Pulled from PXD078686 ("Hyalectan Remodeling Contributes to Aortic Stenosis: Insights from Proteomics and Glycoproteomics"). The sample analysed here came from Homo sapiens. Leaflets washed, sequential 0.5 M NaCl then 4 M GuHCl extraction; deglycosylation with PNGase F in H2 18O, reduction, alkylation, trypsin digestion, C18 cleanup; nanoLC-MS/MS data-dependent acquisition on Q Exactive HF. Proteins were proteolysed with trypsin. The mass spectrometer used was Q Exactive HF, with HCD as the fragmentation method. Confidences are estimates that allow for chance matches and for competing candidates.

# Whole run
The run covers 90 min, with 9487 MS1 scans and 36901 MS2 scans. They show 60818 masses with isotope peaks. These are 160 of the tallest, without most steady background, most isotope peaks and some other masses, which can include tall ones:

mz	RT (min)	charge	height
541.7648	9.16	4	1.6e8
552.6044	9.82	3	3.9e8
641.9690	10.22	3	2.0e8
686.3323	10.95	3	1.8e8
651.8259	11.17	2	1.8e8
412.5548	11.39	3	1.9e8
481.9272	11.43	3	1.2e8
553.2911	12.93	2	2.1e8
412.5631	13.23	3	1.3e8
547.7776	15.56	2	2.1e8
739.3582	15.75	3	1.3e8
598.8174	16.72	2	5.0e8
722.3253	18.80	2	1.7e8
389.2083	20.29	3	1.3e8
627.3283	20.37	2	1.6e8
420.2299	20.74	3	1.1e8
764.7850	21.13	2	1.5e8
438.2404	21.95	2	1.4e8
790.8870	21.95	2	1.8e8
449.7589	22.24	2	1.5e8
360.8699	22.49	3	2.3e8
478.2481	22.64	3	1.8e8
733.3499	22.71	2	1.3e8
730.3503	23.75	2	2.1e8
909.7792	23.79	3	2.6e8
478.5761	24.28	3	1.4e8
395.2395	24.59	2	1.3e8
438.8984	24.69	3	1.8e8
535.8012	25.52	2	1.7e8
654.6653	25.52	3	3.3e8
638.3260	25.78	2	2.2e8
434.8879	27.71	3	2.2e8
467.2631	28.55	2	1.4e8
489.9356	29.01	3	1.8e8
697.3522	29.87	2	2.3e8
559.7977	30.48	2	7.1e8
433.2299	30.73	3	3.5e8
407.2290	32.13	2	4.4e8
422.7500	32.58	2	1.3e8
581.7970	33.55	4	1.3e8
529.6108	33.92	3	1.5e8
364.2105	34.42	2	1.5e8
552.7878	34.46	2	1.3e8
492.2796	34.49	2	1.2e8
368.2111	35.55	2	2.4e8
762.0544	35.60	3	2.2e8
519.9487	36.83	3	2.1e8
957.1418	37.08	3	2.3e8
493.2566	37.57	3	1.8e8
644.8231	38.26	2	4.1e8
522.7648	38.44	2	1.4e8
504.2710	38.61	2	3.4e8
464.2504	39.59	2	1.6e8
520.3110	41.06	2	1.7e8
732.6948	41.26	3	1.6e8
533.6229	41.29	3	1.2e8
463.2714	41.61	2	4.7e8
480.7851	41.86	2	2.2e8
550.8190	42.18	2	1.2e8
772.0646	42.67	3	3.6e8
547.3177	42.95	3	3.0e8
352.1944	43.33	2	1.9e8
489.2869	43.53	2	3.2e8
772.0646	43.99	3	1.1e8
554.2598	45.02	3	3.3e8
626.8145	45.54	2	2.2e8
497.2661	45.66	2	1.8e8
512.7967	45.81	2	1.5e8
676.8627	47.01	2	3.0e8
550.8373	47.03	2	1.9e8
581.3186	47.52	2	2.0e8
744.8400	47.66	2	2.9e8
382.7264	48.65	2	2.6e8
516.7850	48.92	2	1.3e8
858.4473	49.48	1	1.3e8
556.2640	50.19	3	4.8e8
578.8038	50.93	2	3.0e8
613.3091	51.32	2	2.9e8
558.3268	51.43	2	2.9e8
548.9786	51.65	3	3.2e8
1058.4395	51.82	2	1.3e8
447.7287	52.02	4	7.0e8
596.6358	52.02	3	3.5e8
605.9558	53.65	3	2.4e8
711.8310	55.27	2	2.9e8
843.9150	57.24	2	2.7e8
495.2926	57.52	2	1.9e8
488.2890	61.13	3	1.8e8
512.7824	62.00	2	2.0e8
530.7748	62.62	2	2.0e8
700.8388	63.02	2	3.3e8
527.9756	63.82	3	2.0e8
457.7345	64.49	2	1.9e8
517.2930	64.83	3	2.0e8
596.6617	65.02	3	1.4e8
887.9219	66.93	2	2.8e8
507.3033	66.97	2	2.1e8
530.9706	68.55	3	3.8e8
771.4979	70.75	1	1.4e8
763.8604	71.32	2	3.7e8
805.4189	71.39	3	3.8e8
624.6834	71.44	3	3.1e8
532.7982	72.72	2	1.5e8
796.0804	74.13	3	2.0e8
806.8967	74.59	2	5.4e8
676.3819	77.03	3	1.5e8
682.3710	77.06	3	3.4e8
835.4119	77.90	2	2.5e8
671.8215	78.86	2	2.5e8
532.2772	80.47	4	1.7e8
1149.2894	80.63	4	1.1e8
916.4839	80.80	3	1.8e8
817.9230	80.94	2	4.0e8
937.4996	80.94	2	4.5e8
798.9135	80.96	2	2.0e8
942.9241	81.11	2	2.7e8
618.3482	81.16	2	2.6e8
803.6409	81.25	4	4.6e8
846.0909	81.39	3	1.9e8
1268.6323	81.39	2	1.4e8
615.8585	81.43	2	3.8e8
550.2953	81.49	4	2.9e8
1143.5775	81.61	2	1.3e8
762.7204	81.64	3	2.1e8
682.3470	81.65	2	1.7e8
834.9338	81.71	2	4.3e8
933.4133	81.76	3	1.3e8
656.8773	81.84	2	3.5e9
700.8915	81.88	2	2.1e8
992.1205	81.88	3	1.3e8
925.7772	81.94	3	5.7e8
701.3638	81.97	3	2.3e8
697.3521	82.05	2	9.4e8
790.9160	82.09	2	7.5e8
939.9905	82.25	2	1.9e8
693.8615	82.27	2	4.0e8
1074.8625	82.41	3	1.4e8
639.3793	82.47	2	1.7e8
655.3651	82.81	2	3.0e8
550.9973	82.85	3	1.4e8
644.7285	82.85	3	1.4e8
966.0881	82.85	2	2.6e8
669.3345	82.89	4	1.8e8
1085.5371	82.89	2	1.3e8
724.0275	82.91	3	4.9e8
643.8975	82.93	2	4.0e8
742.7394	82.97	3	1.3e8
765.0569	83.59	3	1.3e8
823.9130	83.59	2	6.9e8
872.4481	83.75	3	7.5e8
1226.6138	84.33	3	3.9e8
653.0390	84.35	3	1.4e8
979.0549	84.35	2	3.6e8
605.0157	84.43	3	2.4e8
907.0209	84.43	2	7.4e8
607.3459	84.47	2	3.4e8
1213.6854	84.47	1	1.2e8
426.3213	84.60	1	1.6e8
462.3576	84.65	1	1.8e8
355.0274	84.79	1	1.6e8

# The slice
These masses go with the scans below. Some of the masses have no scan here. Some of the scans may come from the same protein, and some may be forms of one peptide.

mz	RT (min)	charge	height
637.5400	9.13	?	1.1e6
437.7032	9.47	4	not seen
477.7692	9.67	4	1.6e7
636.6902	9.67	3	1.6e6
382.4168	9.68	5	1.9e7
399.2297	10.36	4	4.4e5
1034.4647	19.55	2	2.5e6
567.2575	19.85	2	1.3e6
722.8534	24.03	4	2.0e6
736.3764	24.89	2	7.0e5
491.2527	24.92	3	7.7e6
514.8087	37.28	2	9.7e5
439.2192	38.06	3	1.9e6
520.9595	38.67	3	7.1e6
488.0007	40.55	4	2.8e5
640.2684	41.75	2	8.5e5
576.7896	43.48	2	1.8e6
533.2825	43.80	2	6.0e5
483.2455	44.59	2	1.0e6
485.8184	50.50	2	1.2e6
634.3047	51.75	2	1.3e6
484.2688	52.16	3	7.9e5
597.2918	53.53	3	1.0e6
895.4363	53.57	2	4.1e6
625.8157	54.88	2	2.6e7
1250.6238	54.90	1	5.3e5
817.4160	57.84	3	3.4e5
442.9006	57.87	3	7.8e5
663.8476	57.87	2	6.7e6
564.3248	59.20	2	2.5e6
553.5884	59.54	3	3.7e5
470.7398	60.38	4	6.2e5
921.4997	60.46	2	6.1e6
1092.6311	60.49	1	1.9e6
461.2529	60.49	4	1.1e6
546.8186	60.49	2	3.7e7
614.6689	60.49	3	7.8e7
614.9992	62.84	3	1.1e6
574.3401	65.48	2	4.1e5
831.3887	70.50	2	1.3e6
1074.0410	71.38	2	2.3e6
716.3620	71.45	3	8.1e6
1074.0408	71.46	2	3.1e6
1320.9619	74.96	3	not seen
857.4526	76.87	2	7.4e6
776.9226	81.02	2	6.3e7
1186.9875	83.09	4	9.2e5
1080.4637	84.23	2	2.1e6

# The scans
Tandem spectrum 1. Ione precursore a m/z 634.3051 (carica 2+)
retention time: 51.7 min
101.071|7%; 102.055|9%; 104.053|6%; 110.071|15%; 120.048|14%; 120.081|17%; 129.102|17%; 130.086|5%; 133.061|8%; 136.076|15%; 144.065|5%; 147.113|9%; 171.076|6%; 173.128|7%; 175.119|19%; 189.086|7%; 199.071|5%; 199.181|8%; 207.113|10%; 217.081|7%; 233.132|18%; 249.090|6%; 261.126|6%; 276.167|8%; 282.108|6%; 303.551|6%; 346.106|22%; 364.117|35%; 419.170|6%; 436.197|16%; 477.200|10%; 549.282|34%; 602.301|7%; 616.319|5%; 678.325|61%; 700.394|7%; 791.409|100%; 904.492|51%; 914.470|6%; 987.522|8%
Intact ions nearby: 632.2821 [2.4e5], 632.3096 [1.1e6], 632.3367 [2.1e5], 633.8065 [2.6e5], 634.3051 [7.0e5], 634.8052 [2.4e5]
Rank 1: N[Deamidated]TM[Oxidation]ILEIC[Carbamidomethyl]TR, 98%
Fragment ions:
y_1 175.119
y_2 276.167
y_3 436.197
y_4 549.282
y_5 678.325
y_6 791.409
y_7 904.492
b_2 217.081
b_3 364.117
b_4 477.200
y_3-NH3 419.170
b_2-H2O 199.071
b_3-H2O 346.106
a_2 189.086
internal M[Oxidation]I-CO 233.132
internal TM[Oxidation] 249.090
internal M[Oxidation]I 261.126
imm E 102.055
imm M 104.053

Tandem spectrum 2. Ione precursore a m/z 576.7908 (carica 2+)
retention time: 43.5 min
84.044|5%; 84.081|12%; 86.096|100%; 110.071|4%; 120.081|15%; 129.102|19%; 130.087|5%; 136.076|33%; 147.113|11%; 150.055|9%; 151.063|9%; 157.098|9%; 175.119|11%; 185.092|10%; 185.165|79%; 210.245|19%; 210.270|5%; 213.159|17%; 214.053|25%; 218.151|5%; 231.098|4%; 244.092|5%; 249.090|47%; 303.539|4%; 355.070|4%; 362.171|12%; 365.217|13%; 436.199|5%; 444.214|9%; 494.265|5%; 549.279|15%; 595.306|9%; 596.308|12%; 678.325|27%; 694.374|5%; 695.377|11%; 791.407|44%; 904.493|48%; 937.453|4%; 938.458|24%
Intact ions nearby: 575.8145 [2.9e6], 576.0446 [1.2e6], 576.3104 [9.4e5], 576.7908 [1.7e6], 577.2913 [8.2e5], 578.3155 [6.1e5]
Compared with scan 1, this peptide measures about 115.03 Da lighter. The peaks in common include scan 1's y_1, y_3, y_4, y_5, y_6 and y_7. Shifted by that mass: scan 1's b_3 to 249.090 (b_2 here), b_4 to 362.171 (b_3 here).
Rank 1: TM[Oxidation]ILEIC[Carbamidomethyl]TR, 99%
Fragment ions:
y_1 175.119
y_3 436.199
y_4 549.279
y_5 678.325
y_6 791.407
y_7 904.493
b_2 249.090
b_3 362.171
b_2-CH4SO 185.092
imm E-H2O 84.044
imm L/I 86.096

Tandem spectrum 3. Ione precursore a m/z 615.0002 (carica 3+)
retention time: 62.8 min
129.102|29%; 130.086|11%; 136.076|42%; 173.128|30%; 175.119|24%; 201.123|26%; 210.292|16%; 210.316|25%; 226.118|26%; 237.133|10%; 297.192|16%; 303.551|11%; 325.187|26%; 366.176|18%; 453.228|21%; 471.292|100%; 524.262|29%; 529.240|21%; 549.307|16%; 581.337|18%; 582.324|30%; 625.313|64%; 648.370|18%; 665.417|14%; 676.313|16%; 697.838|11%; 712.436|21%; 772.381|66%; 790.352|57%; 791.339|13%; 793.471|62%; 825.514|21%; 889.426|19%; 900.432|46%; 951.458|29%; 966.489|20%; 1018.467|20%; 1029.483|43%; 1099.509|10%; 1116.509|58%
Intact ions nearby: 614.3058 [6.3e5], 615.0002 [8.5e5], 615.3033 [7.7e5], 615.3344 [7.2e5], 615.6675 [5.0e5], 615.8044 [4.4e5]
Rank 1: VHQ[Deamidated]YFNVELIQPGAVK, 90%
Fragment ions:
y_5 471.292
y_7 712.436
y_8 825.514
b_2 237.133
b_3 366.176
b_4 529.240
b_5 676.313
b_6 790.352
b_7 889.426
b_8 1018.467
y_1-H2O 129.102
y_1-NH3 130.086
y_6-NH3 582.324
internal PGA 226.118
internal PGAV 325.187
imm Y 136.076

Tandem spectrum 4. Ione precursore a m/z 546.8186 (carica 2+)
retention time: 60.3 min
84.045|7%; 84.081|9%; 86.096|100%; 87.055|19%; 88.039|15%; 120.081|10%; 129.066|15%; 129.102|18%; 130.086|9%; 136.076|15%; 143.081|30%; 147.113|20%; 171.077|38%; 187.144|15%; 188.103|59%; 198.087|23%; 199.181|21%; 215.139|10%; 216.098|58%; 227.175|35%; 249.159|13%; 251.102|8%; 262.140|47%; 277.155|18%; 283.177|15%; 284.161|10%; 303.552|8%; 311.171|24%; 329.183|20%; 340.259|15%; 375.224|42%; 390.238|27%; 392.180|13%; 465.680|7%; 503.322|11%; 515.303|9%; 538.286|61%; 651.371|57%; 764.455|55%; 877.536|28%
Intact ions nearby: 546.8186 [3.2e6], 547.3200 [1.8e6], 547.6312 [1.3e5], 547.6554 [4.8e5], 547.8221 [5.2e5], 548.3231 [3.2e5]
Rank 1: NTLIIYLDK, 99%
Fragment ions:
y_1 147.113
y_2 262.140
y_3 375.224
y_4 538.286
y_5 651.371
y_6 764.455
y_7 877.536
b_2 216.098
b_3 329.183
y_1-H2O 129.102
y_1-NH3 130.086
b_2-H2O 198.087
b_3-H2O 311.171
a_1 87.055
a_2 188.103
internal TL-CO 187.144
internal LI-CO 199.181
internal TL 215.139
internal LI 227.175
internal IY-CO 249.159
internal IY 277.155
internal LII 340.259
internal IIY 390.238
internal YLD 392.180
internal LIIY 503.322
imm K-NH3 84.081
imm L/I 86.096
imm D 88.039
imm Y 136.076

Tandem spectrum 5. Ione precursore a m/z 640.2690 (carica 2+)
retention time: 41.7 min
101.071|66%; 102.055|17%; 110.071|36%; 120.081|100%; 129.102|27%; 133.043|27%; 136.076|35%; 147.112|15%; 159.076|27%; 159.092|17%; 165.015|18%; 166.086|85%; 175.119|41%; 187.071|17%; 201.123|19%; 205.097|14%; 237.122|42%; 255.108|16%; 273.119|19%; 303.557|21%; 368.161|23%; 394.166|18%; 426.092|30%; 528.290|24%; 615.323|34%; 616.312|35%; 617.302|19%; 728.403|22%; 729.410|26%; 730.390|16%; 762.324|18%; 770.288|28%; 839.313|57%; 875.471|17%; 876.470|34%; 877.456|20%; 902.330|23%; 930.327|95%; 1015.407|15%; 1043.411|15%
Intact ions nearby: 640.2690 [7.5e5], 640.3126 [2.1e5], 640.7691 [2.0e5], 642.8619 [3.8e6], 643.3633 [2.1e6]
Rank 1: VSHSEDDC[Carbamidomethyl]LAF, 70%
Fragment ions:
y_1 166.086
y_2 237.122
b_7 770.288
b_8 930.327
b_9 1043.411
a_8 902.330
imm E 102.055
imm H 110.071
imm F 120.081
imm C(cam) 133.043

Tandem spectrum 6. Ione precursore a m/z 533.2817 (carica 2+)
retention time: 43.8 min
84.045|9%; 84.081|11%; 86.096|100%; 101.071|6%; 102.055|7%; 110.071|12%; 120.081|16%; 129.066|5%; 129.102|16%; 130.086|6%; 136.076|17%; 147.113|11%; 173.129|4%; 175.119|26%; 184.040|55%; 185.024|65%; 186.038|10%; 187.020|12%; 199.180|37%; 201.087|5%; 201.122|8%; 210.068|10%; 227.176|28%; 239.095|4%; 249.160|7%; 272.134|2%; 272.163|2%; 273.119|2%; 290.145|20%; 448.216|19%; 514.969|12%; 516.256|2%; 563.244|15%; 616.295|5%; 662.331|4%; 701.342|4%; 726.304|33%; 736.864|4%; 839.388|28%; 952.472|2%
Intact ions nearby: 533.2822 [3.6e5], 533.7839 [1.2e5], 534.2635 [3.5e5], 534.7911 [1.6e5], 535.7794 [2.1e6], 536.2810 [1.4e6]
Rank 1: LLIYDASN[Deamidated]R, 99%
Fragment ions:
y_1 175.119
y_2 290.145
y_4 448.216
y_5 563.244
y_6 726.304
y_7 839.388
y_8 952.472
b_2 227.176
y_2-H2O 272.134
y_2-NH3 273.119
a_2 199.180
imm L/I 86.096
imm Y 136.076

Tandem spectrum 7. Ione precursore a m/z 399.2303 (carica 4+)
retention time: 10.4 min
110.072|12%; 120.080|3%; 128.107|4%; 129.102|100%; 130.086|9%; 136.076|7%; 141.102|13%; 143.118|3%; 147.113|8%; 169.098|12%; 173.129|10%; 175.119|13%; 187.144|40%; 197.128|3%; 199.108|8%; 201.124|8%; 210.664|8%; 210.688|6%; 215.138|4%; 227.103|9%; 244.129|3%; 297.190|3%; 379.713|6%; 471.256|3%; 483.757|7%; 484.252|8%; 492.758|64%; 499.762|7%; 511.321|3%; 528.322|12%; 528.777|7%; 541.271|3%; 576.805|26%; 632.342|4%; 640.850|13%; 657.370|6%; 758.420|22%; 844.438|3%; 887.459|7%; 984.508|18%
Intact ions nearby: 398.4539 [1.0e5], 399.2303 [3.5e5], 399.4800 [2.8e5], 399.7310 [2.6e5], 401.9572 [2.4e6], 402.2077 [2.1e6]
Rank 1: VTIKPAPETEKRPQ, 99%
Fragment ions:
y_2 244.129
y_4 528.322
y_5 657.370
y_6 758.420
y_6²⁺ 379.713
y_7 887.459
y_8 984.508
y_8²⁺ 492.758
y_10²⁺ 576.805
y_11²⁺ 640.850
b_2 201.124
y_2-NH3 227.103
y_8-H2O²⁺ 483.757
y_8-NH3²⁺ 484.252
y_11-NH3²⁺ 632.342
b_6-NH3²⁺ 297.190
a_2 173.129
internal PA-CO 141.102
internal PA 169.098
internal TI-CO 187.144
internal TI-H2O 197.128
internal TI 215.138

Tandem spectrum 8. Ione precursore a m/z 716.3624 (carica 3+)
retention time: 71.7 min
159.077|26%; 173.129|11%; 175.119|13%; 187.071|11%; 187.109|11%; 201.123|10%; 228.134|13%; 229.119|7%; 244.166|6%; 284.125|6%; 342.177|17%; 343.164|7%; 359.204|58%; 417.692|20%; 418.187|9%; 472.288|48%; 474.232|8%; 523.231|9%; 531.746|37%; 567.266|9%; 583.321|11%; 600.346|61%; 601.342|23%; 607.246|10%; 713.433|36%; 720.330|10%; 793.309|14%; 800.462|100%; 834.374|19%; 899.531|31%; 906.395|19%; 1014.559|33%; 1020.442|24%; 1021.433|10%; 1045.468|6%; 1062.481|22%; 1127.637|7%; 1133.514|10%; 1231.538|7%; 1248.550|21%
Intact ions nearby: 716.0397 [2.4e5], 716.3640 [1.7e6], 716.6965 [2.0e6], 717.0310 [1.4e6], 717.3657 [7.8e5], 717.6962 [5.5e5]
Rank 1: DAPDHQELNLDVSLQLPSR, 99%
Fragment ions:
y_1 175.119
y_3 359.204
y_4 472.288
y_5 600.346
y_6 713.433
y_7 800.462
y_8 899.531
y_9 1014.559
y_10 1127.637
b_2 187.071
b_3 284.125
b_7 793.309
b_8 906.395
b_9 1020.442
b_10 1133.514
b_10²⁺ 567.266
b_11 1248.550
y_3-NH3 342.177
y_4-NH3²⁺ 228.134
y_5-NH3 583.321
a_2 159.077
internal SL-CO 173.129
internal VS 187.109
internal SL 201.123
internal LD 229.119
internal NLD 343.164
internal PDHQE 607.246
internal PDHQEL 720.330

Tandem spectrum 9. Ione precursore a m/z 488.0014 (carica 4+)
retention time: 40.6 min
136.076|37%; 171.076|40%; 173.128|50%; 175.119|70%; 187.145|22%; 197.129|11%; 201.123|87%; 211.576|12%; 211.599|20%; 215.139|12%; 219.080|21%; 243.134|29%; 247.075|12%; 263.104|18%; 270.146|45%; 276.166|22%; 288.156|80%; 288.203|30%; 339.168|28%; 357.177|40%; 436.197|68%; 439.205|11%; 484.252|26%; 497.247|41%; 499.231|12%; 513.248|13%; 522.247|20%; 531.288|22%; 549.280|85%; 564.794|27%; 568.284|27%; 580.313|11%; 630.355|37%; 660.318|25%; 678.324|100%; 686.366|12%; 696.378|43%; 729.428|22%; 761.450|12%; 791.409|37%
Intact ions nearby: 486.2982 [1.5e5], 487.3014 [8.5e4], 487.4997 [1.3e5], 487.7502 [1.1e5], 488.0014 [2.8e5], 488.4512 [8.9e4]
Rank 1: RPQDAKN[Deamidated]TMILEIC[Carbamidomethyl]TR as its M+2 isotope, 90%
Fragment ions:
y_1 175.119
y_2 276.166
y_3 436.197
y_4 549.280
y_5 678.324
y_6 791.409
y_12³⁺ 484.252
b_4 497.247
b_5 568.284
b_6 696.378
b_9²⁺ 522.247
y_5-H2O 660.318
b_9-H2O²⁺ 513.248
internal LE-CO 215.139
internal LE 243.134

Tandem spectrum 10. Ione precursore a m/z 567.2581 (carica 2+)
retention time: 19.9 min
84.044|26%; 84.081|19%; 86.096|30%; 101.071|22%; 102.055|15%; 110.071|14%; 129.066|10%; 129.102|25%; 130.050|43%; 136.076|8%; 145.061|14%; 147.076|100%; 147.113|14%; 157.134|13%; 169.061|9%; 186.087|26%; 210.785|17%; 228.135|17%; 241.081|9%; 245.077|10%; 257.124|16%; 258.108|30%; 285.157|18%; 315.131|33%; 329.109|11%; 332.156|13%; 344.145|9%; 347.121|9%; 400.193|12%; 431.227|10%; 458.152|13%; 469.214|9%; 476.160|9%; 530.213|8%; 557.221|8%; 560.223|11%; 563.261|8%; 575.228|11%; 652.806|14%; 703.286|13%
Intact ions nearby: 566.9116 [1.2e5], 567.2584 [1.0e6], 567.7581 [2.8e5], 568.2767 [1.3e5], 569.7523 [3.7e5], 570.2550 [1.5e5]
Rank 1: SGSDEVQVGQQ, 99%
Fragment ions:
y_1 147.076
y_3 332.156
y_4 431.227
b_2 145.061
b_4 347.121
b_5 476.160
b_6 575.228
b_7 703.286
y_1-H2O 129.066
y_1-NH3 130.050
y_2-H2O 257.124
y_2-NH3 258.108
y_3-NH3 315.131
b_4-H2O 329.109
b_5-H2O 458.152
b_6-H2O 557.221
internal GQ 186.087
internal VQ 228.135
internal DE 245.077
internal QVG 285.157
internal DEV 344.145
imm E-H2O 84.044
imm Q 101.071
imm E 102.055

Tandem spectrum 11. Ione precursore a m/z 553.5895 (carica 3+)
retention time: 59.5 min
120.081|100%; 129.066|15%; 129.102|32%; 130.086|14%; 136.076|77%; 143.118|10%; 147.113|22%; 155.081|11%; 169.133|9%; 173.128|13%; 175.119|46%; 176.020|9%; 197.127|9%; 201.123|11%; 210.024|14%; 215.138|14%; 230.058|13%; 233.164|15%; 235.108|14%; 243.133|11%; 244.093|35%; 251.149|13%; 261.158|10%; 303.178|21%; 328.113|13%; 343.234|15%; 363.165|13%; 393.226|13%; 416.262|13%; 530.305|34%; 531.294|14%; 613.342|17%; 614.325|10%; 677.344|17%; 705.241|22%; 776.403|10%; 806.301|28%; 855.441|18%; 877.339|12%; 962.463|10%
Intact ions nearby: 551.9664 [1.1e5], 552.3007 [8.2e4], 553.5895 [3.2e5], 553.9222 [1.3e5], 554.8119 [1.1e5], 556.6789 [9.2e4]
Rank 1: AGDFLEAN[Deamidated]YM[Oxidation]NLQR, 75%; or AGDFLEANYM[Oxidation]NLQR as its M+1 isotope, 15%
A deamidated peptide is hard to tell from a heavier isotope of the unmodified one.
Fragment ions, taking the likeliest candidate:
y_1 175.119
y_2 303.178
y_3 416.262
y_4 530.305
y_5 677.344
b_2 129.066
b_3 244.093
y_5-CH4SO 613.342
y_6-CH4SO 776.403
y_8-CH4SO 962.463
internal LE-CO 215.138
internal FL-CO 233.164
internal LE 243.133
internal FL 261.158
imm F 120.081
imm Y 136.076

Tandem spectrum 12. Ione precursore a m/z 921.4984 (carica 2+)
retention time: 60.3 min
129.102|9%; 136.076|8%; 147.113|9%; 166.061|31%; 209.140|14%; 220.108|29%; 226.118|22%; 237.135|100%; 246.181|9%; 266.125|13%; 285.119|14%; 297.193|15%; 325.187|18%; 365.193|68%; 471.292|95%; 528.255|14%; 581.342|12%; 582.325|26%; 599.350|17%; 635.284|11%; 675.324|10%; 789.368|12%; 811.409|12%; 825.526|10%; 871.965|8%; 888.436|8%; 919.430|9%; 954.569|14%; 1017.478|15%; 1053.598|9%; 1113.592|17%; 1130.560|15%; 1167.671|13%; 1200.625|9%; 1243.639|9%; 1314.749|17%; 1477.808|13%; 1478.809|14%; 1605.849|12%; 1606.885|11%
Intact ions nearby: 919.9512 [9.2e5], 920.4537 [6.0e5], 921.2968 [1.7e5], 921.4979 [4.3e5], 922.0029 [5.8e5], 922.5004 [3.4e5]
Relative to scan 3, this peptide measures about 1.00 Da lighter. Shared peaks include that scan's b_2, y_5 and y_8. Moved by the same mass: scan 3's b_4 to 528.255, b_5 to 675.324, b_6 to 789.368, b_7 to 888.436, b_8 to 1017.478.
Rank 1: VHQYFNVELIQPGAVK, 99%
Fragment ions:
y_1 147.113
y_2 246.181
y_5 471.292
y_6 599.350
y_8 825.526
y_9 954.569
y_11 1167.671
y_12 1314.749
y_13 1477.808
y_14 1605.849
y_15²⁺ 871.965
b_2 237.135
b_3 365.193
b_4 528.255
b_5 675.324
b_6 789.368
b_7 888.436
b_8 1017.478
b_9 1130.560
b_10 1243.639
y_1-H2O 129.102
y_6-NH3 582.325
a_2 209.140
internal QP 226.118
internal HQ 266.125
internal PGAV 325.187
imm Y 136.076
y_13 M+1 1478.809

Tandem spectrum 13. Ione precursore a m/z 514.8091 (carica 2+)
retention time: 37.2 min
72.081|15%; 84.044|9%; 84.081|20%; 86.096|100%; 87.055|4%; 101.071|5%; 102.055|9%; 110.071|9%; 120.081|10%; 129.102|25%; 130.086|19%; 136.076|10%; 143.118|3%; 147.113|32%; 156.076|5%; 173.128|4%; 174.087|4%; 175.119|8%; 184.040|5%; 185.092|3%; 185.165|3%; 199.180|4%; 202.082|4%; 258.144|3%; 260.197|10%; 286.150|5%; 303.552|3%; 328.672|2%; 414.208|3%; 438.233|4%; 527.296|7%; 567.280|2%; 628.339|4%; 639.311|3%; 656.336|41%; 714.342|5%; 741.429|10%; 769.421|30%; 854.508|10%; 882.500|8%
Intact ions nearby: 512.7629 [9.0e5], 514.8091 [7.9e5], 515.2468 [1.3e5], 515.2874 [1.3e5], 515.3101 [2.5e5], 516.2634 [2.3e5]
Rank 1: RQ[Deamidated]GALELIK, 90%
Fragment ions:
y_1 147.113
y_2 260.197
b_2 286.150
b_4 414.208
b_5 527.296
b_6 656.336
b_6²⁺ 328.672
b_7 769.421
b_8 882.500
y_1-H2O 129.102
y_1-NH3 130.086
y_8-H2O 854.508
b_6-NH3 639.311
a_6 628.339
a_7 741.429
imm E-H2O 84.044
imm K-NH3 84.081
imm L/I 86.096
imm E 102.055

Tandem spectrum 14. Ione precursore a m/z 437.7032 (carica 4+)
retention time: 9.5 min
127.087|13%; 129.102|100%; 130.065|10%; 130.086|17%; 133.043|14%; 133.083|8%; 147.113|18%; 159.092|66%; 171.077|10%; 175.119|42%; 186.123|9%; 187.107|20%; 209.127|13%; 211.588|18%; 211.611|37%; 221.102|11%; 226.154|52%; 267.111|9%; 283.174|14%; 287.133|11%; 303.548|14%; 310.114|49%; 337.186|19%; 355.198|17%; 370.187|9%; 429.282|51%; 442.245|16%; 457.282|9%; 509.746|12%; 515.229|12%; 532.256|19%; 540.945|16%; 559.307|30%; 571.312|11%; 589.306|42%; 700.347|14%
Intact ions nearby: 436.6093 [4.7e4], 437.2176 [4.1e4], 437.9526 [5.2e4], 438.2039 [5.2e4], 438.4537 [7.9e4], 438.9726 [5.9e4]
Rank 1: KPEC[Carbamidomethyl]QSDWQC[Carbamidomethyl]PGKK, 99%
Fragment ions:
y_1 147.113
y_4 429.282
y_5 589.306
y_8²⁺ 509.746
b_2 226.154
b_3 355.198
b_4 515.229
y_1-H2O 129.102
y_1-NH3 130.086
y_6-NH3 700.347
b_2-NH3 209.127
b_3-H2O 337.186
internal GK 186.123
internal PGK 283.174
imm C(cam) 133.043
imm W 159.092

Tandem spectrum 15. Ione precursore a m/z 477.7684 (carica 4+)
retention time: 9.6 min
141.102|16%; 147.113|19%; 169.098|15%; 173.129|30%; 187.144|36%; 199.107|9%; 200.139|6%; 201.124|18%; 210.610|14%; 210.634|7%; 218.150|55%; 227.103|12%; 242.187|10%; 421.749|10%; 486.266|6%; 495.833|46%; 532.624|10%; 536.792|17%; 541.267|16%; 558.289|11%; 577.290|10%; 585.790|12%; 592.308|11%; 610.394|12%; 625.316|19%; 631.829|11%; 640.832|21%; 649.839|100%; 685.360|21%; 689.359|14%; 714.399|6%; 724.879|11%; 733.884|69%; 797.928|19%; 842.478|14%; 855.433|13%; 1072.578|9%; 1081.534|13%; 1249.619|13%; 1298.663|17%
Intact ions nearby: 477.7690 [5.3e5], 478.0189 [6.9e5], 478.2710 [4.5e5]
Compared with scan 7, this peptide measures about 314.15 Da heavier. Recurring here: scan 7's b_2. Moved by the same mass, divided by the ion's charge: scan 7's y_2 to 558.289 (y_5 here), y_4 to 842.478 (y_7 here), y_6 to 1072.578 (y_9 here), y_6²⁺ to 536.792 (y_9²⁺ here), y_8 to 1298.663 (y_11 here).
Rank 1: VTIKPAPETEKRPQDAK, 99%
Fragment ions:
y_1 147.113
y_2 218.150
y_5 558.289
y_6 714.399
y_7 842.478
y_7²⁺ 421.749
y_8²⁺ 486.266
y_9 1072.578
y_9²⁺ 536.792
y_11 1298.663
y_11²⁺ 649.839
y_12²⁺ 685.360
y_13²⁺ 733.884
y_14²⁺ 797.928
b_2 201.124
b_6 610.394
y_2-H2O 200.139
y_5-NH3 541.267
y_10-H2O²⁺ 592.308
y_11-H2O²⁺ 640.832
y_13-H2O²⁺ 724.879
a_2 173.129
internal PA-CO 141.102
internal PA 169.098
internal PE-CO 199.107
internal PE 227.103
internal IK 242.187

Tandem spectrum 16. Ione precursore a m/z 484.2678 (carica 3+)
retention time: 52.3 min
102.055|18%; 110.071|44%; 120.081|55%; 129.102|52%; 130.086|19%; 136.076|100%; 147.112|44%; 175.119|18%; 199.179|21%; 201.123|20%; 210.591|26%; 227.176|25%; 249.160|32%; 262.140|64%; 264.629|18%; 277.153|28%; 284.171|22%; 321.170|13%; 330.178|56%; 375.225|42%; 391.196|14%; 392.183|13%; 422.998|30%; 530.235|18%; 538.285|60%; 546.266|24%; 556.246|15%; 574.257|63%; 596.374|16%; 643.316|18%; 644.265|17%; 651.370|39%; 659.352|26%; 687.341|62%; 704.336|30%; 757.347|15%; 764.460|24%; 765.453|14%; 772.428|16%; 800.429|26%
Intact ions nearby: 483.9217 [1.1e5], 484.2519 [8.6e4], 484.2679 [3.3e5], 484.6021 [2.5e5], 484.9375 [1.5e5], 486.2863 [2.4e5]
Relative to scan 4, this peptide measures about 358.16 Da heavier. Shared peaks include scan 4's y_1, y_2, y_3, y_4, y_5 and y_6. Moved by the same mass: that scan's b_2 to 574.257 (b_5 here), b_3 to 687.341 (b_6 here).
Rank 1: SDRNTLIIYLDK, 99%
Fragment ions:
y_1 147.112
y_2 262.140
y_3 375.225
y_4 538.285
y_5 651.370
y_6 764.460
b_5 574.257
b_6 687.341
b_7 800.429
y_1-H2O 129.102
y_1-NH3 130.086
b_5-H2O 556.246
a_5 546.266
a_7 772.428
internal LI-CO 199.179
internal LI 227.176
internal IY-CO 249.160
internal IY 277.153
internal YLD 392.183
imm Y 136.076

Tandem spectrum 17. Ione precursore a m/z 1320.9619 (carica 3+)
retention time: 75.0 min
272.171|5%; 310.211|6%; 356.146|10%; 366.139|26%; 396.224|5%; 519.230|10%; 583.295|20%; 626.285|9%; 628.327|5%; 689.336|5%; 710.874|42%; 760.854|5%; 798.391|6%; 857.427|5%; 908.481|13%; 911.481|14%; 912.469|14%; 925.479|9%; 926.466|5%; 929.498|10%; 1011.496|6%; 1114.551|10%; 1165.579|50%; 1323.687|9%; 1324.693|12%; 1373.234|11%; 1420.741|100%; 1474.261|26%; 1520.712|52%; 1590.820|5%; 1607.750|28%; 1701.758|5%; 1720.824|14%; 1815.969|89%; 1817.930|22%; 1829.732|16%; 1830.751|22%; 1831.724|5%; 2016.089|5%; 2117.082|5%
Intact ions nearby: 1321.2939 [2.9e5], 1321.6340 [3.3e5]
Rank 1: SGGHSLSPEENEFAEEEPVLVLSPEEPGPGPAAVSC[Carbamidomethyl]PR as its M+3 isotope, 90%
Fragment ions:
y_2 272.171
y_4 519.230
y_6 689.336
y_8 857.427
y_10 1011.496
y_12 1165.579
y_12²⁺ 583.295
y_15 1520.712
y_15²⁺ 760.854
y_16 1607.750
y_17 1720.824
b_7 626.285
b_17 1829.732
y_32-NH3²⁺ 1701.758
internal PVL 310.211
internal PEE 356.146

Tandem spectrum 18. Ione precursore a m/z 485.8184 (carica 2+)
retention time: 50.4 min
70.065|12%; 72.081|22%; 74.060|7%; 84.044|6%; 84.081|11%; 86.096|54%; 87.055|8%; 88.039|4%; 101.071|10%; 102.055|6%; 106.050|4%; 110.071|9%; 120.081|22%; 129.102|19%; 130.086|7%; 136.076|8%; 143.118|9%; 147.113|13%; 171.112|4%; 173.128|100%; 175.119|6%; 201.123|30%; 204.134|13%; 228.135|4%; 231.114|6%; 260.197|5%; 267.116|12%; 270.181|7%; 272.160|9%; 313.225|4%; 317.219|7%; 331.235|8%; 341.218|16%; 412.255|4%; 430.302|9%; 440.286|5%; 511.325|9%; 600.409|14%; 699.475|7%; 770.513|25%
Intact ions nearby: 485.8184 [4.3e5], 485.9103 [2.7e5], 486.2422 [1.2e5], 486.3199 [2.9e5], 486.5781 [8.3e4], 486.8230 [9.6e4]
Rank 1: TVAVGIVAIK, 99%
Fragment ions:
y_1 147.113
y_2 260.197
y_3 331.235
y_4 430.302
y_6 600.409
y_7 699.475
y_8 770.513
b_2 201.123
b_3 272.160
y_1-H2O 129.102
y_1-NH3 130.086
y_3-H2O 313.225
a_1 74.060
a_2 173.128
internal VA-CO 143.118
internal VA 171.112
internal AVG 228.135
internal VAV 270.181
internal AVGI 341.218
imm V 72.081
imm K-NH3 84.081
imm L/I 86.096

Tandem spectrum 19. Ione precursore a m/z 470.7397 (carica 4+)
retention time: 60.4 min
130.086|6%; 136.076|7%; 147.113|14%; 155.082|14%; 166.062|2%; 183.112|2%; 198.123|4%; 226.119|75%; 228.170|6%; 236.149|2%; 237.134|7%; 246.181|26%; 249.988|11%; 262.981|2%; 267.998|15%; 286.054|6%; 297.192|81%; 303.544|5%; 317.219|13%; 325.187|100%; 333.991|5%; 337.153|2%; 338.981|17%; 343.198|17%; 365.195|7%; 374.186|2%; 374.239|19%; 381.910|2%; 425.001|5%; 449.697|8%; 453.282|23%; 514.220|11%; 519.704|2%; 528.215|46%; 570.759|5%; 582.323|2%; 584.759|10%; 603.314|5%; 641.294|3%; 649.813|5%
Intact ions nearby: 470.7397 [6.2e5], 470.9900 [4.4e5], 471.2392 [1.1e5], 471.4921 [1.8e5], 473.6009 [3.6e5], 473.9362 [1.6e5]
Relative to scan 12, the neutral mass is about 37.95 Da heavier. Recurring here: that scan's b_2, b_3, y_1 and y_2.
Rank 1: VHQYFNVELIQPGAVK, carrying a calcium ion in place of two protons (+37.947 Da) at an undetermined site, 90%
Fragment ions:
y_1 147.113
y_2 246.181
y_3 317.219
y_4 374.239
y_5²⁺ 236.149
y_11²⁺ 603.314
b_2 237.134
b_3 365.195
b_8²⁺ 528.215
b_9²⁺ 584.759
b_10²⁺ 641.294
y_1-NH3 130.086
y_2-H2O 228.170
y_6-NH3 582.323
b_8-NH3²⁺ 519.704
internal PGA 226.119
internal PGAV 325.187
imm Y 136.076

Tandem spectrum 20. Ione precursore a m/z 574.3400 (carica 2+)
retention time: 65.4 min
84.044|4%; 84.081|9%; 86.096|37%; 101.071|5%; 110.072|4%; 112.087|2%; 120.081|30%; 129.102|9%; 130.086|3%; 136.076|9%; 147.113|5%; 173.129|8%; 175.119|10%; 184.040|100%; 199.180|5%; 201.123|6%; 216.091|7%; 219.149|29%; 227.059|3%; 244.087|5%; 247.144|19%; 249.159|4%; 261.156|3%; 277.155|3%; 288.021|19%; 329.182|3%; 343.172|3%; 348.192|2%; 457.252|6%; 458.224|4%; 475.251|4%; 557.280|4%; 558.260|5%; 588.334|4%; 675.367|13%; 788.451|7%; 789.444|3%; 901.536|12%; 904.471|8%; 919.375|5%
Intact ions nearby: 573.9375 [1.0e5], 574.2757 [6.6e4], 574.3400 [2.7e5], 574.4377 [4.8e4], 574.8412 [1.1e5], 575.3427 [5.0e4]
Rank 1: FVLISLQEAK, 99%
Fragment ions:
y_1 147.113
y_4 475.251
y_5 588.334
y_6 675.367
y_7 788.451
y_8 901.536
b_2 247.144
y_1-H2O 129.102
y_1-NH3 130.086
y_2-NH3 201.123
y_3-H2O 329.182
y_4-NH3 458.224
a_2 219.149
imm E-H2O 84.044
imm K-NH3 84.081
imm L/I 86.096
imm Q 101.071
imm F 120.081

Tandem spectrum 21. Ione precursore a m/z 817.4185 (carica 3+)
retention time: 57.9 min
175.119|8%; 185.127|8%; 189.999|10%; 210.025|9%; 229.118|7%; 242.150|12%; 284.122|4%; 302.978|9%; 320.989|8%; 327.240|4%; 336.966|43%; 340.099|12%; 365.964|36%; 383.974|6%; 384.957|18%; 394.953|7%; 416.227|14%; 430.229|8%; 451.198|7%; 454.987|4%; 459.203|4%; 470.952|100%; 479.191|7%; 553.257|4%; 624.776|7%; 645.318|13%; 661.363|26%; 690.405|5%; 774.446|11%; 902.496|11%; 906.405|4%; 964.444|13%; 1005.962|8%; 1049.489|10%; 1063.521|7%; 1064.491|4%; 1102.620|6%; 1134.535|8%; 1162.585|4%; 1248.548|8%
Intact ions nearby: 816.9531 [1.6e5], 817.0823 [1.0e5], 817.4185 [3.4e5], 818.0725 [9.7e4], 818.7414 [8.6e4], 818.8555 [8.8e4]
Rank 1: DAPDHQELNLDVSLQLPSRSSK as its M+1 isotope, 90%
Fragment ions:
y_6 661.363
y_7 774.446
y_8 902.496
y_10 1102.620
b_3 284.122
b_8 906.405
b_11 1248.548
b_11²⁺ 624.776

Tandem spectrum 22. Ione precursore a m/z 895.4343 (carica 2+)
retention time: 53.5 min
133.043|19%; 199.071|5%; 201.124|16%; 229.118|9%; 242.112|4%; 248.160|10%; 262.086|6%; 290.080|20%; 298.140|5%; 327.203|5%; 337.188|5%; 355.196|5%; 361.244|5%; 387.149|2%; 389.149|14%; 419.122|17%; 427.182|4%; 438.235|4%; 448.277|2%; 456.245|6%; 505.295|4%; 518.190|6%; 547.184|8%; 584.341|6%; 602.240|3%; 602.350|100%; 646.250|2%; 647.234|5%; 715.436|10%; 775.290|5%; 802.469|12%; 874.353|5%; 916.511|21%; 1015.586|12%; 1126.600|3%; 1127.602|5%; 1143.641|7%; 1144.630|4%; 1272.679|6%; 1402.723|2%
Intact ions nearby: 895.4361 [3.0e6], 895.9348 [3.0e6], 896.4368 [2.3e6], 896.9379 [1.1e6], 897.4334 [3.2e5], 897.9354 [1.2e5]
Rank 1: DIC[Carbamidomethyl]EEQVNSLPGSITK, 99%
Fragment ions:
y_2 248.160
y_3 361.244
y_4 448.277
y_5 505.295
y_6 602.350
y_7 715.436
y_8 802.469
y_9 916.511
y_10 1015.586
y_11 1143.641
y_12 1272.679
b_2 229.118
b_3 389.149
b_4 518.190
b_5 647.234
b_6 775.290
b_7 874.353
y_6-H2O 584.341
y_11-NH3 1126.600
a_2 201.124
internal PGS 242.112
internal C[Carbamidomethyl]E-CO 262.086
internal C[Carbamidomethyl]E 290.080
internal SLPG 355.196
internal EEQ 387.149
internal C[Carbamidomethyl]EE 419.122
internal PGSIT 456.245
internal C[Carbamidomethyl]EEQ 547.184
imm C(cam) 133.043

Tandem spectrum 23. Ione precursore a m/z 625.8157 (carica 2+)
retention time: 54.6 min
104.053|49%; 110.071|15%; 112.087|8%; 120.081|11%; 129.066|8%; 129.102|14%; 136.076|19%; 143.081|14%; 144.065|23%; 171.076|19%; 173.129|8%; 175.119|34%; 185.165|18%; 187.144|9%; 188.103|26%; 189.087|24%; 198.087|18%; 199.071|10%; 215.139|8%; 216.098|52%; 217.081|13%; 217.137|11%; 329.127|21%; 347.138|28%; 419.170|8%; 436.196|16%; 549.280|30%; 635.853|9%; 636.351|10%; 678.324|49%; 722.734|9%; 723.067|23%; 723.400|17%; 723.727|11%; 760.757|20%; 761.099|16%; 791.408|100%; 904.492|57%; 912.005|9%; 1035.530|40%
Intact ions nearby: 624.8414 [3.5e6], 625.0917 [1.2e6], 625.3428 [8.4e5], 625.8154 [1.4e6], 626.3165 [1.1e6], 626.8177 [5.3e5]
Against scan 1, this peptide measures about 16.98 Da lighter. The peaks in common include that scan's y_1, y_3, y_4, y_5, y_6 and y_7. Shifted by that mass: that scan's b_3 to 347.138.
Rank 1: NTMILEIC[Carbamidomethyl]TR, 99%
Fragment ions:
y_1 175.119
y_3 436.196
y_4 549.280
y_5 678.324
y_6 791.408
y_7 904.492
y_8 1035.530
b_2 216.098
b_3 347.138
y_3-NH3 419.170
b_2-H2O 198.087
b_2-NH3 199.071
b_3-H2O 329.127
a_2 188.103
imm M 104.053
imm R-NH3 112.087

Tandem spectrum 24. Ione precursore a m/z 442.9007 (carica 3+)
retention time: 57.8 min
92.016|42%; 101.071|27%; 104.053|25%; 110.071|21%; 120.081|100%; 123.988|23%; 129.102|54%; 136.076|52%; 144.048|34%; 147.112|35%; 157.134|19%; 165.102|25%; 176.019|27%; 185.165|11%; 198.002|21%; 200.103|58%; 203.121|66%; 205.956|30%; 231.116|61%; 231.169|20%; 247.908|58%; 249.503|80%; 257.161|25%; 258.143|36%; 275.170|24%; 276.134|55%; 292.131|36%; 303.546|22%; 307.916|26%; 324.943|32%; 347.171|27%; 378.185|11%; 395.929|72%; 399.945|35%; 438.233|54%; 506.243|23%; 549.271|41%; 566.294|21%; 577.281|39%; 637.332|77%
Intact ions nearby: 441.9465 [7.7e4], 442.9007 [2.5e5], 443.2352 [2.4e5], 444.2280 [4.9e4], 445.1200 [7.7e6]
Rank 1: MVFQALAQYQK, 99%
Fragment ions:
y_1 147.112
y_2 275.170
y_3 438.233
y_4 566.294
y_5 637.332
b_2 231.116
b_3 378.185
b_4 506.243
b_5 577.281
y_1-H2O 129.102
y_2-H2O 257.161
y_2-NH3 258.143
y_4-NH3 549.271
a_2 203.121
internal QA 200.103
internal FQ 276.134
internal QY 292.131
internal FQA 347.171
imm Q 101.071
imm M 104.053
imm F 120.081
imm Y 136.076

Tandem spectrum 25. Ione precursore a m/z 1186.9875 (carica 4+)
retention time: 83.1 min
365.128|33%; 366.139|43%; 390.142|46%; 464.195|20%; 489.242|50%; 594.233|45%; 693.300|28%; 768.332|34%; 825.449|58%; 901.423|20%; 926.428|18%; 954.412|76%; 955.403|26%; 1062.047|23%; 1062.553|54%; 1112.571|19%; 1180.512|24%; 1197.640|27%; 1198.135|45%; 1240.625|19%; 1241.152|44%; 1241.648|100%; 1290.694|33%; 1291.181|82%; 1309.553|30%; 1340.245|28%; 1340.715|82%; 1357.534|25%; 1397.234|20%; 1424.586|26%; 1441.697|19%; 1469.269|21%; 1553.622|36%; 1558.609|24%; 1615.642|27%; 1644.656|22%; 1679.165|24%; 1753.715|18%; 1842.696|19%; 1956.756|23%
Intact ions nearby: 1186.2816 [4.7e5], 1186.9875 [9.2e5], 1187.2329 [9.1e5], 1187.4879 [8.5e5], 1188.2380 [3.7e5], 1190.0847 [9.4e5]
Rank 1: DTWVEHWPEEDEC[Carbamidomethyl]QDEENQKQC[Carbamidomethyl]QDLGAFTESMVVFGC[Carbamidomethyl]PN as its M+1 isotope, 70%; or DTWVEHWPEEDEC[Carbamidomethyl]QDEEN[Deamidated]QKQC[Carbamidomethyl]QDLGAFTESMVVFGC[Carbamidomethyl]PN, 10%
A deamidated peptide is hard to tell from a heavier isotope of the unmodified one.
Fragment ions, taking the likeliest candidate:
y_3 390.142
y_5 594.233
y_6 693.300
b_6 768.332
b_7 954.412
b_9 1180.512
b_10 1309.553
b_11 1424.586
b_12 1553.622
b_15 1956.756
b_24²⁺ 1558.609
b_27²⁺ 1679.165
internal FGC[Carbamidomethyl] 365.128
internal VFGC[Carbamidomethyl] 464.195

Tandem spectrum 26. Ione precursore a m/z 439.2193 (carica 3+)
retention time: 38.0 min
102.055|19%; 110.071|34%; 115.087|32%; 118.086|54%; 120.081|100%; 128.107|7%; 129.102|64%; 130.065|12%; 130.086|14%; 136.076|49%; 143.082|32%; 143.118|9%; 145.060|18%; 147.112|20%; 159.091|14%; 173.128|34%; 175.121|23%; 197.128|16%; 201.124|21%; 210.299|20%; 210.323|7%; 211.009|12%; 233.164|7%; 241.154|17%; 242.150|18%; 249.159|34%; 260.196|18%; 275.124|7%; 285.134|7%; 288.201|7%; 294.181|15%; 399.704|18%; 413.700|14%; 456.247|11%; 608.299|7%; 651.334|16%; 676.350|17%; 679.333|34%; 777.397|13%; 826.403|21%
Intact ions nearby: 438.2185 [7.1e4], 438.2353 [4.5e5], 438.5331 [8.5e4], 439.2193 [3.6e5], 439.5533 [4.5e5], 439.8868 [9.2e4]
Rank 1: AAVYHHFISDGV, 60%
Fragment ions:
y_1 118.086
b_2 143.082
b_3 242.150
b_6 679.333
b_7 826.403
b_7²⁺ 413.700
a_2 115.087
a_6 651.334
internal IS-CO 173.128
internal IS 201.124
internal HH 275.124
internal HF 285.134
imm H 110.071
imm F 120.081
imm Y 136.076

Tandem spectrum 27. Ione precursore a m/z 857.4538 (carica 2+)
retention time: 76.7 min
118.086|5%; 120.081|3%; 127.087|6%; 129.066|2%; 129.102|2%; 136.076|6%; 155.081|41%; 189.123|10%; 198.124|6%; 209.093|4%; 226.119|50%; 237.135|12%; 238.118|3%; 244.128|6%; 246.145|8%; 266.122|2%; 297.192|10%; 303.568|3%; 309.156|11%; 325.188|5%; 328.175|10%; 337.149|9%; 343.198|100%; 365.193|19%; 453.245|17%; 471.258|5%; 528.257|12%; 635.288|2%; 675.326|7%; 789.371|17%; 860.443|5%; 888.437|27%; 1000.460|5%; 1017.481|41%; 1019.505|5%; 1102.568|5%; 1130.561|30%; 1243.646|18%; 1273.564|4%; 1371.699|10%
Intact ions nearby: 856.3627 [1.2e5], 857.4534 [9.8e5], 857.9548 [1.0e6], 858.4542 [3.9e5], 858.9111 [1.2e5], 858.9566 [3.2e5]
Compared with scan 12, the neutral mass is about 128.09 Da lighter. Recurring here: that scan's b_3, b_4, b_5, b_6, b_7, b_8, b_9 and b_10. Shifted by that mass: that scan's y_5 to 343.198 (y_4 here), y_6 to 471.258 (y_5 here).
Rank 1: VHQYFNVELIQPGAV, 99%
Fragment ions:
y_1 118.086
y_2 189.123
y_3 246.145
y_4 343.198
y_5 471.258
b_2 237.135
b_3 365.193
b_4 528.257
b_5 675.326
b_6 789.371
b_7 888.437
b_8 1017.481
b_9 1130.561
b_10 1243.646
b_11 1371.699
y_4-H2O 325.188
b_8-NH3 1000.460
a_7 860.443
a_9 1102.568
internal PG-CO 127.087
internal GA 129.066
internal PG 155.081
internal QP-CO 198.124
internal QP 226.119
imm F 120.081
imm Y 136.076

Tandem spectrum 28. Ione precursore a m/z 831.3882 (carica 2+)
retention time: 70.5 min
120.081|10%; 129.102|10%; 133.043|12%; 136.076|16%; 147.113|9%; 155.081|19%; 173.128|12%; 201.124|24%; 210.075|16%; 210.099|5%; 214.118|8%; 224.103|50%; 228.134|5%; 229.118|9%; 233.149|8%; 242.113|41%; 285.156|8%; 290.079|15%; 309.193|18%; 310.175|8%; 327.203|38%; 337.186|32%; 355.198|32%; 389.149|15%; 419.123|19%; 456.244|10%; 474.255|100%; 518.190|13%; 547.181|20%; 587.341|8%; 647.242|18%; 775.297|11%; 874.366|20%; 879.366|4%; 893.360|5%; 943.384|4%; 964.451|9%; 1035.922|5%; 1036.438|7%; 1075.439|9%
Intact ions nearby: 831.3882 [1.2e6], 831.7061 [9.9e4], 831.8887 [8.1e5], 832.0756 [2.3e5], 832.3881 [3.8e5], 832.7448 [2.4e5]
Relative to scan 22, this peptide measures about 128.09 Da lighter. Recurring here: that scan's b_2, b_3, b_4, b_5, b_6 and b_7. Shifted by that mass: that scan's y_3 to 233.149 (y_2 here), y_6 to 474.255 (y_5 here), y_7 to 587.341 (y_6 here).
Rank 1: DIC[Carbamidomethyl]EEQVNSLPGSIT, 99%
Fragment ions:
y_2 233.149
y_5 474.255
y_6 587.341
b_2 229.118
b_3 389.149
b_4 518.190
b_5 647.242
b_6 775.297
b_7 874.366
b_9 1075.439
y_5-H2O 456.244
a_2 201.124
internal PGS-H2O 224.103
internal PGS 242.113
internal SLPG 355.198
internal C[Carbamidomethyl]EE 419.123
internal C[Carbamidomethyl]EEQ 547.181
imm C(cam) 133.043

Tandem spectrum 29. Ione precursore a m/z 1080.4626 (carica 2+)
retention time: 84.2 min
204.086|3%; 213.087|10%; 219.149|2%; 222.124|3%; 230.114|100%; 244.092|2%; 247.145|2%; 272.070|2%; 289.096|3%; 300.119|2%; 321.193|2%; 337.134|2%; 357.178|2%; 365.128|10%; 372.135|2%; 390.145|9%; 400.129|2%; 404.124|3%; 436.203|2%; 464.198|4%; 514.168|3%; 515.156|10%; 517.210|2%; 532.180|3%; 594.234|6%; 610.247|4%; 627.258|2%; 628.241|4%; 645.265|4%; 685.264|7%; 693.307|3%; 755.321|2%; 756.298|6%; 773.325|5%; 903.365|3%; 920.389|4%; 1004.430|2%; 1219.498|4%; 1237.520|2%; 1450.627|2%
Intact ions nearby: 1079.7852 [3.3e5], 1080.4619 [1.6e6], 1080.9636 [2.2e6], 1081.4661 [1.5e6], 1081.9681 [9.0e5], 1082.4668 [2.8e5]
Rank 1: QC[Carbamidomethyl]QDLGAFTESMVVFGC[Carbamidomethyl]PN, 99%
Fragment ions:
y_2 230.114
y_3 390.145
y_5 594.234
y_6 693.307
b_2 289.096
b_4 532.180
b_5 645.265
b_7 773.325
b_8 920.389
b_11 1237.520
y_2-NH3 213.087
y_3-H2O 372.135
b_2-NH3 272.070
b_3-NH3 400.129
b_4-H2O 514.168
b_4-NH3 515.156
b_5-H2O 627.258
b_5-NH3 628.241
b_6-NH3 685.264
b_7-H2O 755.321
b_7-NH3 756.298
b_8-NH3 903.365
b_11-H2O 1219.498
internal VF-CO 219.149
internal QD 244.092
internal VF 247.145
internal QDL 357.178
internal FGC[Carbamidomethyl] 365.128
internal C[Carbamidomethyl]QD 404.124
internal VFGC[Carbamidomethyl] 464.198
internal C[Carbamidomethyl]QDL 517.210

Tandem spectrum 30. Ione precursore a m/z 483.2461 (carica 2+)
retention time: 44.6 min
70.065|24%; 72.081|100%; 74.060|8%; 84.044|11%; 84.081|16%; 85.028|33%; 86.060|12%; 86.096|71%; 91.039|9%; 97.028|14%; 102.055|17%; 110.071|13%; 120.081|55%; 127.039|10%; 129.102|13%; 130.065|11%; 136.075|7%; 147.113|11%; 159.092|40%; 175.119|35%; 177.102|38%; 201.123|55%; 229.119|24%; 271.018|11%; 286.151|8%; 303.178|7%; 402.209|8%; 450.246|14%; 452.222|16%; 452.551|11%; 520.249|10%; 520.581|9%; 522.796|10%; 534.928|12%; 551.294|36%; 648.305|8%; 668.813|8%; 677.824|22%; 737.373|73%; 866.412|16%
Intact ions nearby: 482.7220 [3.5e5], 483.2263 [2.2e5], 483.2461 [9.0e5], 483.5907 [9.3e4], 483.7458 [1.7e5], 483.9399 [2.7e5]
Rank 1: VEWTFQR, 99%
Fragment ions:
y_1 175.119
y_2 303.178
y_3 450.246
y_4 551.294
y_5 737.373
y_6 866.412
b_2 229.119
y_2-NH3 286.151
a_2 201.123
imm V 72.081
imm T 74.060
imm E-H2O 84.044
imm E 102.055
imm F 120.081
imm W 159.092

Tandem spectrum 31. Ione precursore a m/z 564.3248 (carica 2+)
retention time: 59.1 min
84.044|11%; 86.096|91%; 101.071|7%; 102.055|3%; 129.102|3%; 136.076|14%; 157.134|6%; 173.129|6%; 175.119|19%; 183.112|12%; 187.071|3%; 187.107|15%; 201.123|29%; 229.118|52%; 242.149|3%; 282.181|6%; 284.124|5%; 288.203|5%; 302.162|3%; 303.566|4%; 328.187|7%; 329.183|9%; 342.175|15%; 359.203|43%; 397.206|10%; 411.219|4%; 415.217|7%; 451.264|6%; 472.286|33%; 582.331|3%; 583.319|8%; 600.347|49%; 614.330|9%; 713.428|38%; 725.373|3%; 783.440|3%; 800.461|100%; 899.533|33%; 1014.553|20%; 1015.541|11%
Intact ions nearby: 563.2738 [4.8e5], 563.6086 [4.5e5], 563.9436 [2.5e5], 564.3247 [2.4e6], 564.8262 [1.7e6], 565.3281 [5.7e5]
Rank 1: LDVSIQLPSR, 50%; or LDVSLQLPSR, 50%
I/L variants: identical fragment masses.
Fragment ions, taking the likeliest candidate:
y_1 175.119
y_3 359.203
y_4 472.286
y_5 600.347
y_6 713.428
y_7 800.461
y_8 899.533
y_9 1014.553
b_2 229.118
b_3 328.187
b_4 415.217
y_3-NH3 342.175
y_5-H2O 582.331
y_5-NH3 583.319
y_7-NH3 783.440
b_4-H2O 397.206
a_2 201.123
internal VS 187.107
internal IQ 242.149
internal SIQ 329.183
imm Q-NH3 84.044
imm L/I 86.096
imm Q 101.071

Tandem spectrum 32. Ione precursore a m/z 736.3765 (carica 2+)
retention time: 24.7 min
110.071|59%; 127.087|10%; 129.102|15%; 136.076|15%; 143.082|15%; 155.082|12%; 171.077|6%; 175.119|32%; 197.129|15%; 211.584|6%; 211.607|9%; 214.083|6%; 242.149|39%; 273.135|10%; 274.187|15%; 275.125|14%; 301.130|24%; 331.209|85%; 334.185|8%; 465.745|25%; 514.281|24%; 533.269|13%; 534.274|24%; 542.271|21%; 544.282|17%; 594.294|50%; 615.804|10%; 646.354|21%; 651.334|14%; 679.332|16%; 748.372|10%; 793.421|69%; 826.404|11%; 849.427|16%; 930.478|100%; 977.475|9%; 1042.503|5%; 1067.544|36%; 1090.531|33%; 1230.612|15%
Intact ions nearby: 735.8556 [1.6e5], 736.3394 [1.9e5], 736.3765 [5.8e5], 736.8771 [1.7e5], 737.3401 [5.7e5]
Rank 1: AAVYHHFISDGVR, 99%
Fragment ions:
y_1 175.119
y_2 274.187
y_3 331.209
y_5 533.269
y_6 646.354
y_7 793.421
y_8 930.478
y_8²⁺ 465.745
y_9 1067.544
y_9²⁺ 534.274
y_10 1230.612
y_10²⁺ 615.804
b_2 143.082
b_3 242.149
b_5 542.271
b_6 679.332
b_7 826.404
a_5 514.281
a_6 651.334
internal YH-CO 273.135
internal HH 275.125
internal YH 301.130
imm H 110.071
imm Y 136.076

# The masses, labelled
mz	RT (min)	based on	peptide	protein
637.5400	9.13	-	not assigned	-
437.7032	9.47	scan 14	KPEC[Carbamidomethyl]QSDWQC[Carbamidomethyl]PGKK	SLPI
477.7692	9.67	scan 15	VTIKPAPETEKRPQDAK	C3
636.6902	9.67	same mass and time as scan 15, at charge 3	VTIKPAPETEKRPQDAK	C3
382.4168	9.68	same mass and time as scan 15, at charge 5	VTIKPAPETEKRPQDAK	C3
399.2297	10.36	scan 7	VTIKPAPETEKRPQ	C3
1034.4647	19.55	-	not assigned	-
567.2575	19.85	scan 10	SGSDEVQVGQQ	C3
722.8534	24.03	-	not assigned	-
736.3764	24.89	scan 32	AAVYHHFISDGVR	C3
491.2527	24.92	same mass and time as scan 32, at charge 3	AAVYHHFISDGVR	C3
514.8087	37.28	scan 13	RQ[Deamidated]GALELIK	C3
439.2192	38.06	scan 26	AAVYHHFISDGV (uncertain)	C3, if the peptide is right
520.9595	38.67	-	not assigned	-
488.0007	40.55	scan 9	RPQDAKN[Deamidated]TMILEIC[Carbamidomethyl]TR as its M+2 isotope	C3
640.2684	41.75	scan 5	VSHSEDDC[Carbamidomethyl]LAF (uncertain)	C3, if the peptide is right
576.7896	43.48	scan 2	TM[Oxidation]ILEIC[Carbamidomethyl]TR	C3
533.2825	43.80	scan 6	LLIYDASN[Deamidated]R	IGKV3-11 (or a close relative)
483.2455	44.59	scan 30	VEWTFQR	SEMA3B
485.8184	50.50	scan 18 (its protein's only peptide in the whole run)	TVAVGIVAIK	FGF7 (rests on one peptide)
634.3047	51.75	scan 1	N[Deamidated]TM[Oxidation]ILEIC[Carbamidomethyl]TR	C3
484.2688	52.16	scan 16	SDRNTLIIYLDK	C3
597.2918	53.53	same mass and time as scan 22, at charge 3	DIC[Carbamidomethyl]EEQVNSLPGSITK	C3
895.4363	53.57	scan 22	DIC[Carbamidomethyl]EEQVNSLPGSITK	C3
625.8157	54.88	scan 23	NTMILEIC[Carbamidomethyl]TR	C3
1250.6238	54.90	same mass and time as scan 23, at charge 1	NTMILEIC[Carbamidomethyl]TR	C3
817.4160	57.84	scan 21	DAPDHQELNLDVSLQLPSRSSK as its M+1 isotope	C3
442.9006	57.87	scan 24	MVFQALAQYQK	C3
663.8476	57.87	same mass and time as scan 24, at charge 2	MVFQALAQYQK	C3
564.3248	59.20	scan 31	LDVSIQLPSR (I or L uncertain)	C3
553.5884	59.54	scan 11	AGDFLEAN[Deamidated]YM[Oxidation]NLQR (uncertain)	C3
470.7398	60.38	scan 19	VHQYFNVELIQPGAVK + a calcium ion in place of two protons (+37.947 Da) (site open)	C3
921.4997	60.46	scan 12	VHQYFNVELIQPGAVK	C3
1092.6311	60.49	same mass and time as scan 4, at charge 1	NTLIIYLDK	C3
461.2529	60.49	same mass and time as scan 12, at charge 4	VHQYFNVELIQPGAVK	C3
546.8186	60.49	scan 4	NTLIIYLDK	C3
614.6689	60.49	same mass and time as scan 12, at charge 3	VHQYFNVELIQPGAVK	C3
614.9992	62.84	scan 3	VHQ[Deamidated]YFNVELIQPGAVK	C3
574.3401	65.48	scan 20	FVLISLQEAK	C3
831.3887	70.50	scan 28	DIC[Carbamidomethyl]EEQVNSLPGSIT	C3
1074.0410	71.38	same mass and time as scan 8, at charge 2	DAPDHQELNLDVSLQLPSR	C3
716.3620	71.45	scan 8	DAPDHQELNLDVSLQLPSR	C3
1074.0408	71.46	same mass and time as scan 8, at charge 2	DAPDHQELNLDVSLQLPSR	C3
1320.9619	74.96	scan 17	SGGHSLSPEENEFAEEEPVLVLSPEEPGPGPAAVSC[Carbamidomethyl]PR as its M+3 isotope	PODN
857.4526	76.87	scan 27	VHQYFNVELIQPGAV	C3
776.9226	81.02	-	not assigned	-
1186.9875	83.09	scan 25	DTWVEHWPEEDEC[Carbamidomethyl]QDEENQKQC[Carbamidomethyl]QDLGAFTESMVVFGC[Carbamidomethyl]PN as its M+1 isotope (uncertain)	C3, if the peptide is right
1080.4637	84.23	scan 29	QC[Carbamidomethyl]QDLGAFTESMVVFGC[Carbamidomethyl]PN	C3

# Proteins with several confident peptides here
- Scans 1, 2, 3, 4, 7, 8, 9, 10, 11, 12, 13, 15, 16, 19, 20, 21, 22, 23, 24, 27, 28, 29, 31 and 32: 21 peptides of Complement C3 (C3, P01024). These scans cover residues 914-926, 1042-1050, 1146-1185, 1274-1306, 1365-1391, 1439-1450, 1463-1478, 1571-1581 and 1645-1663 of its 1663 residues. Scans 5, 25 and 26 may belong here too.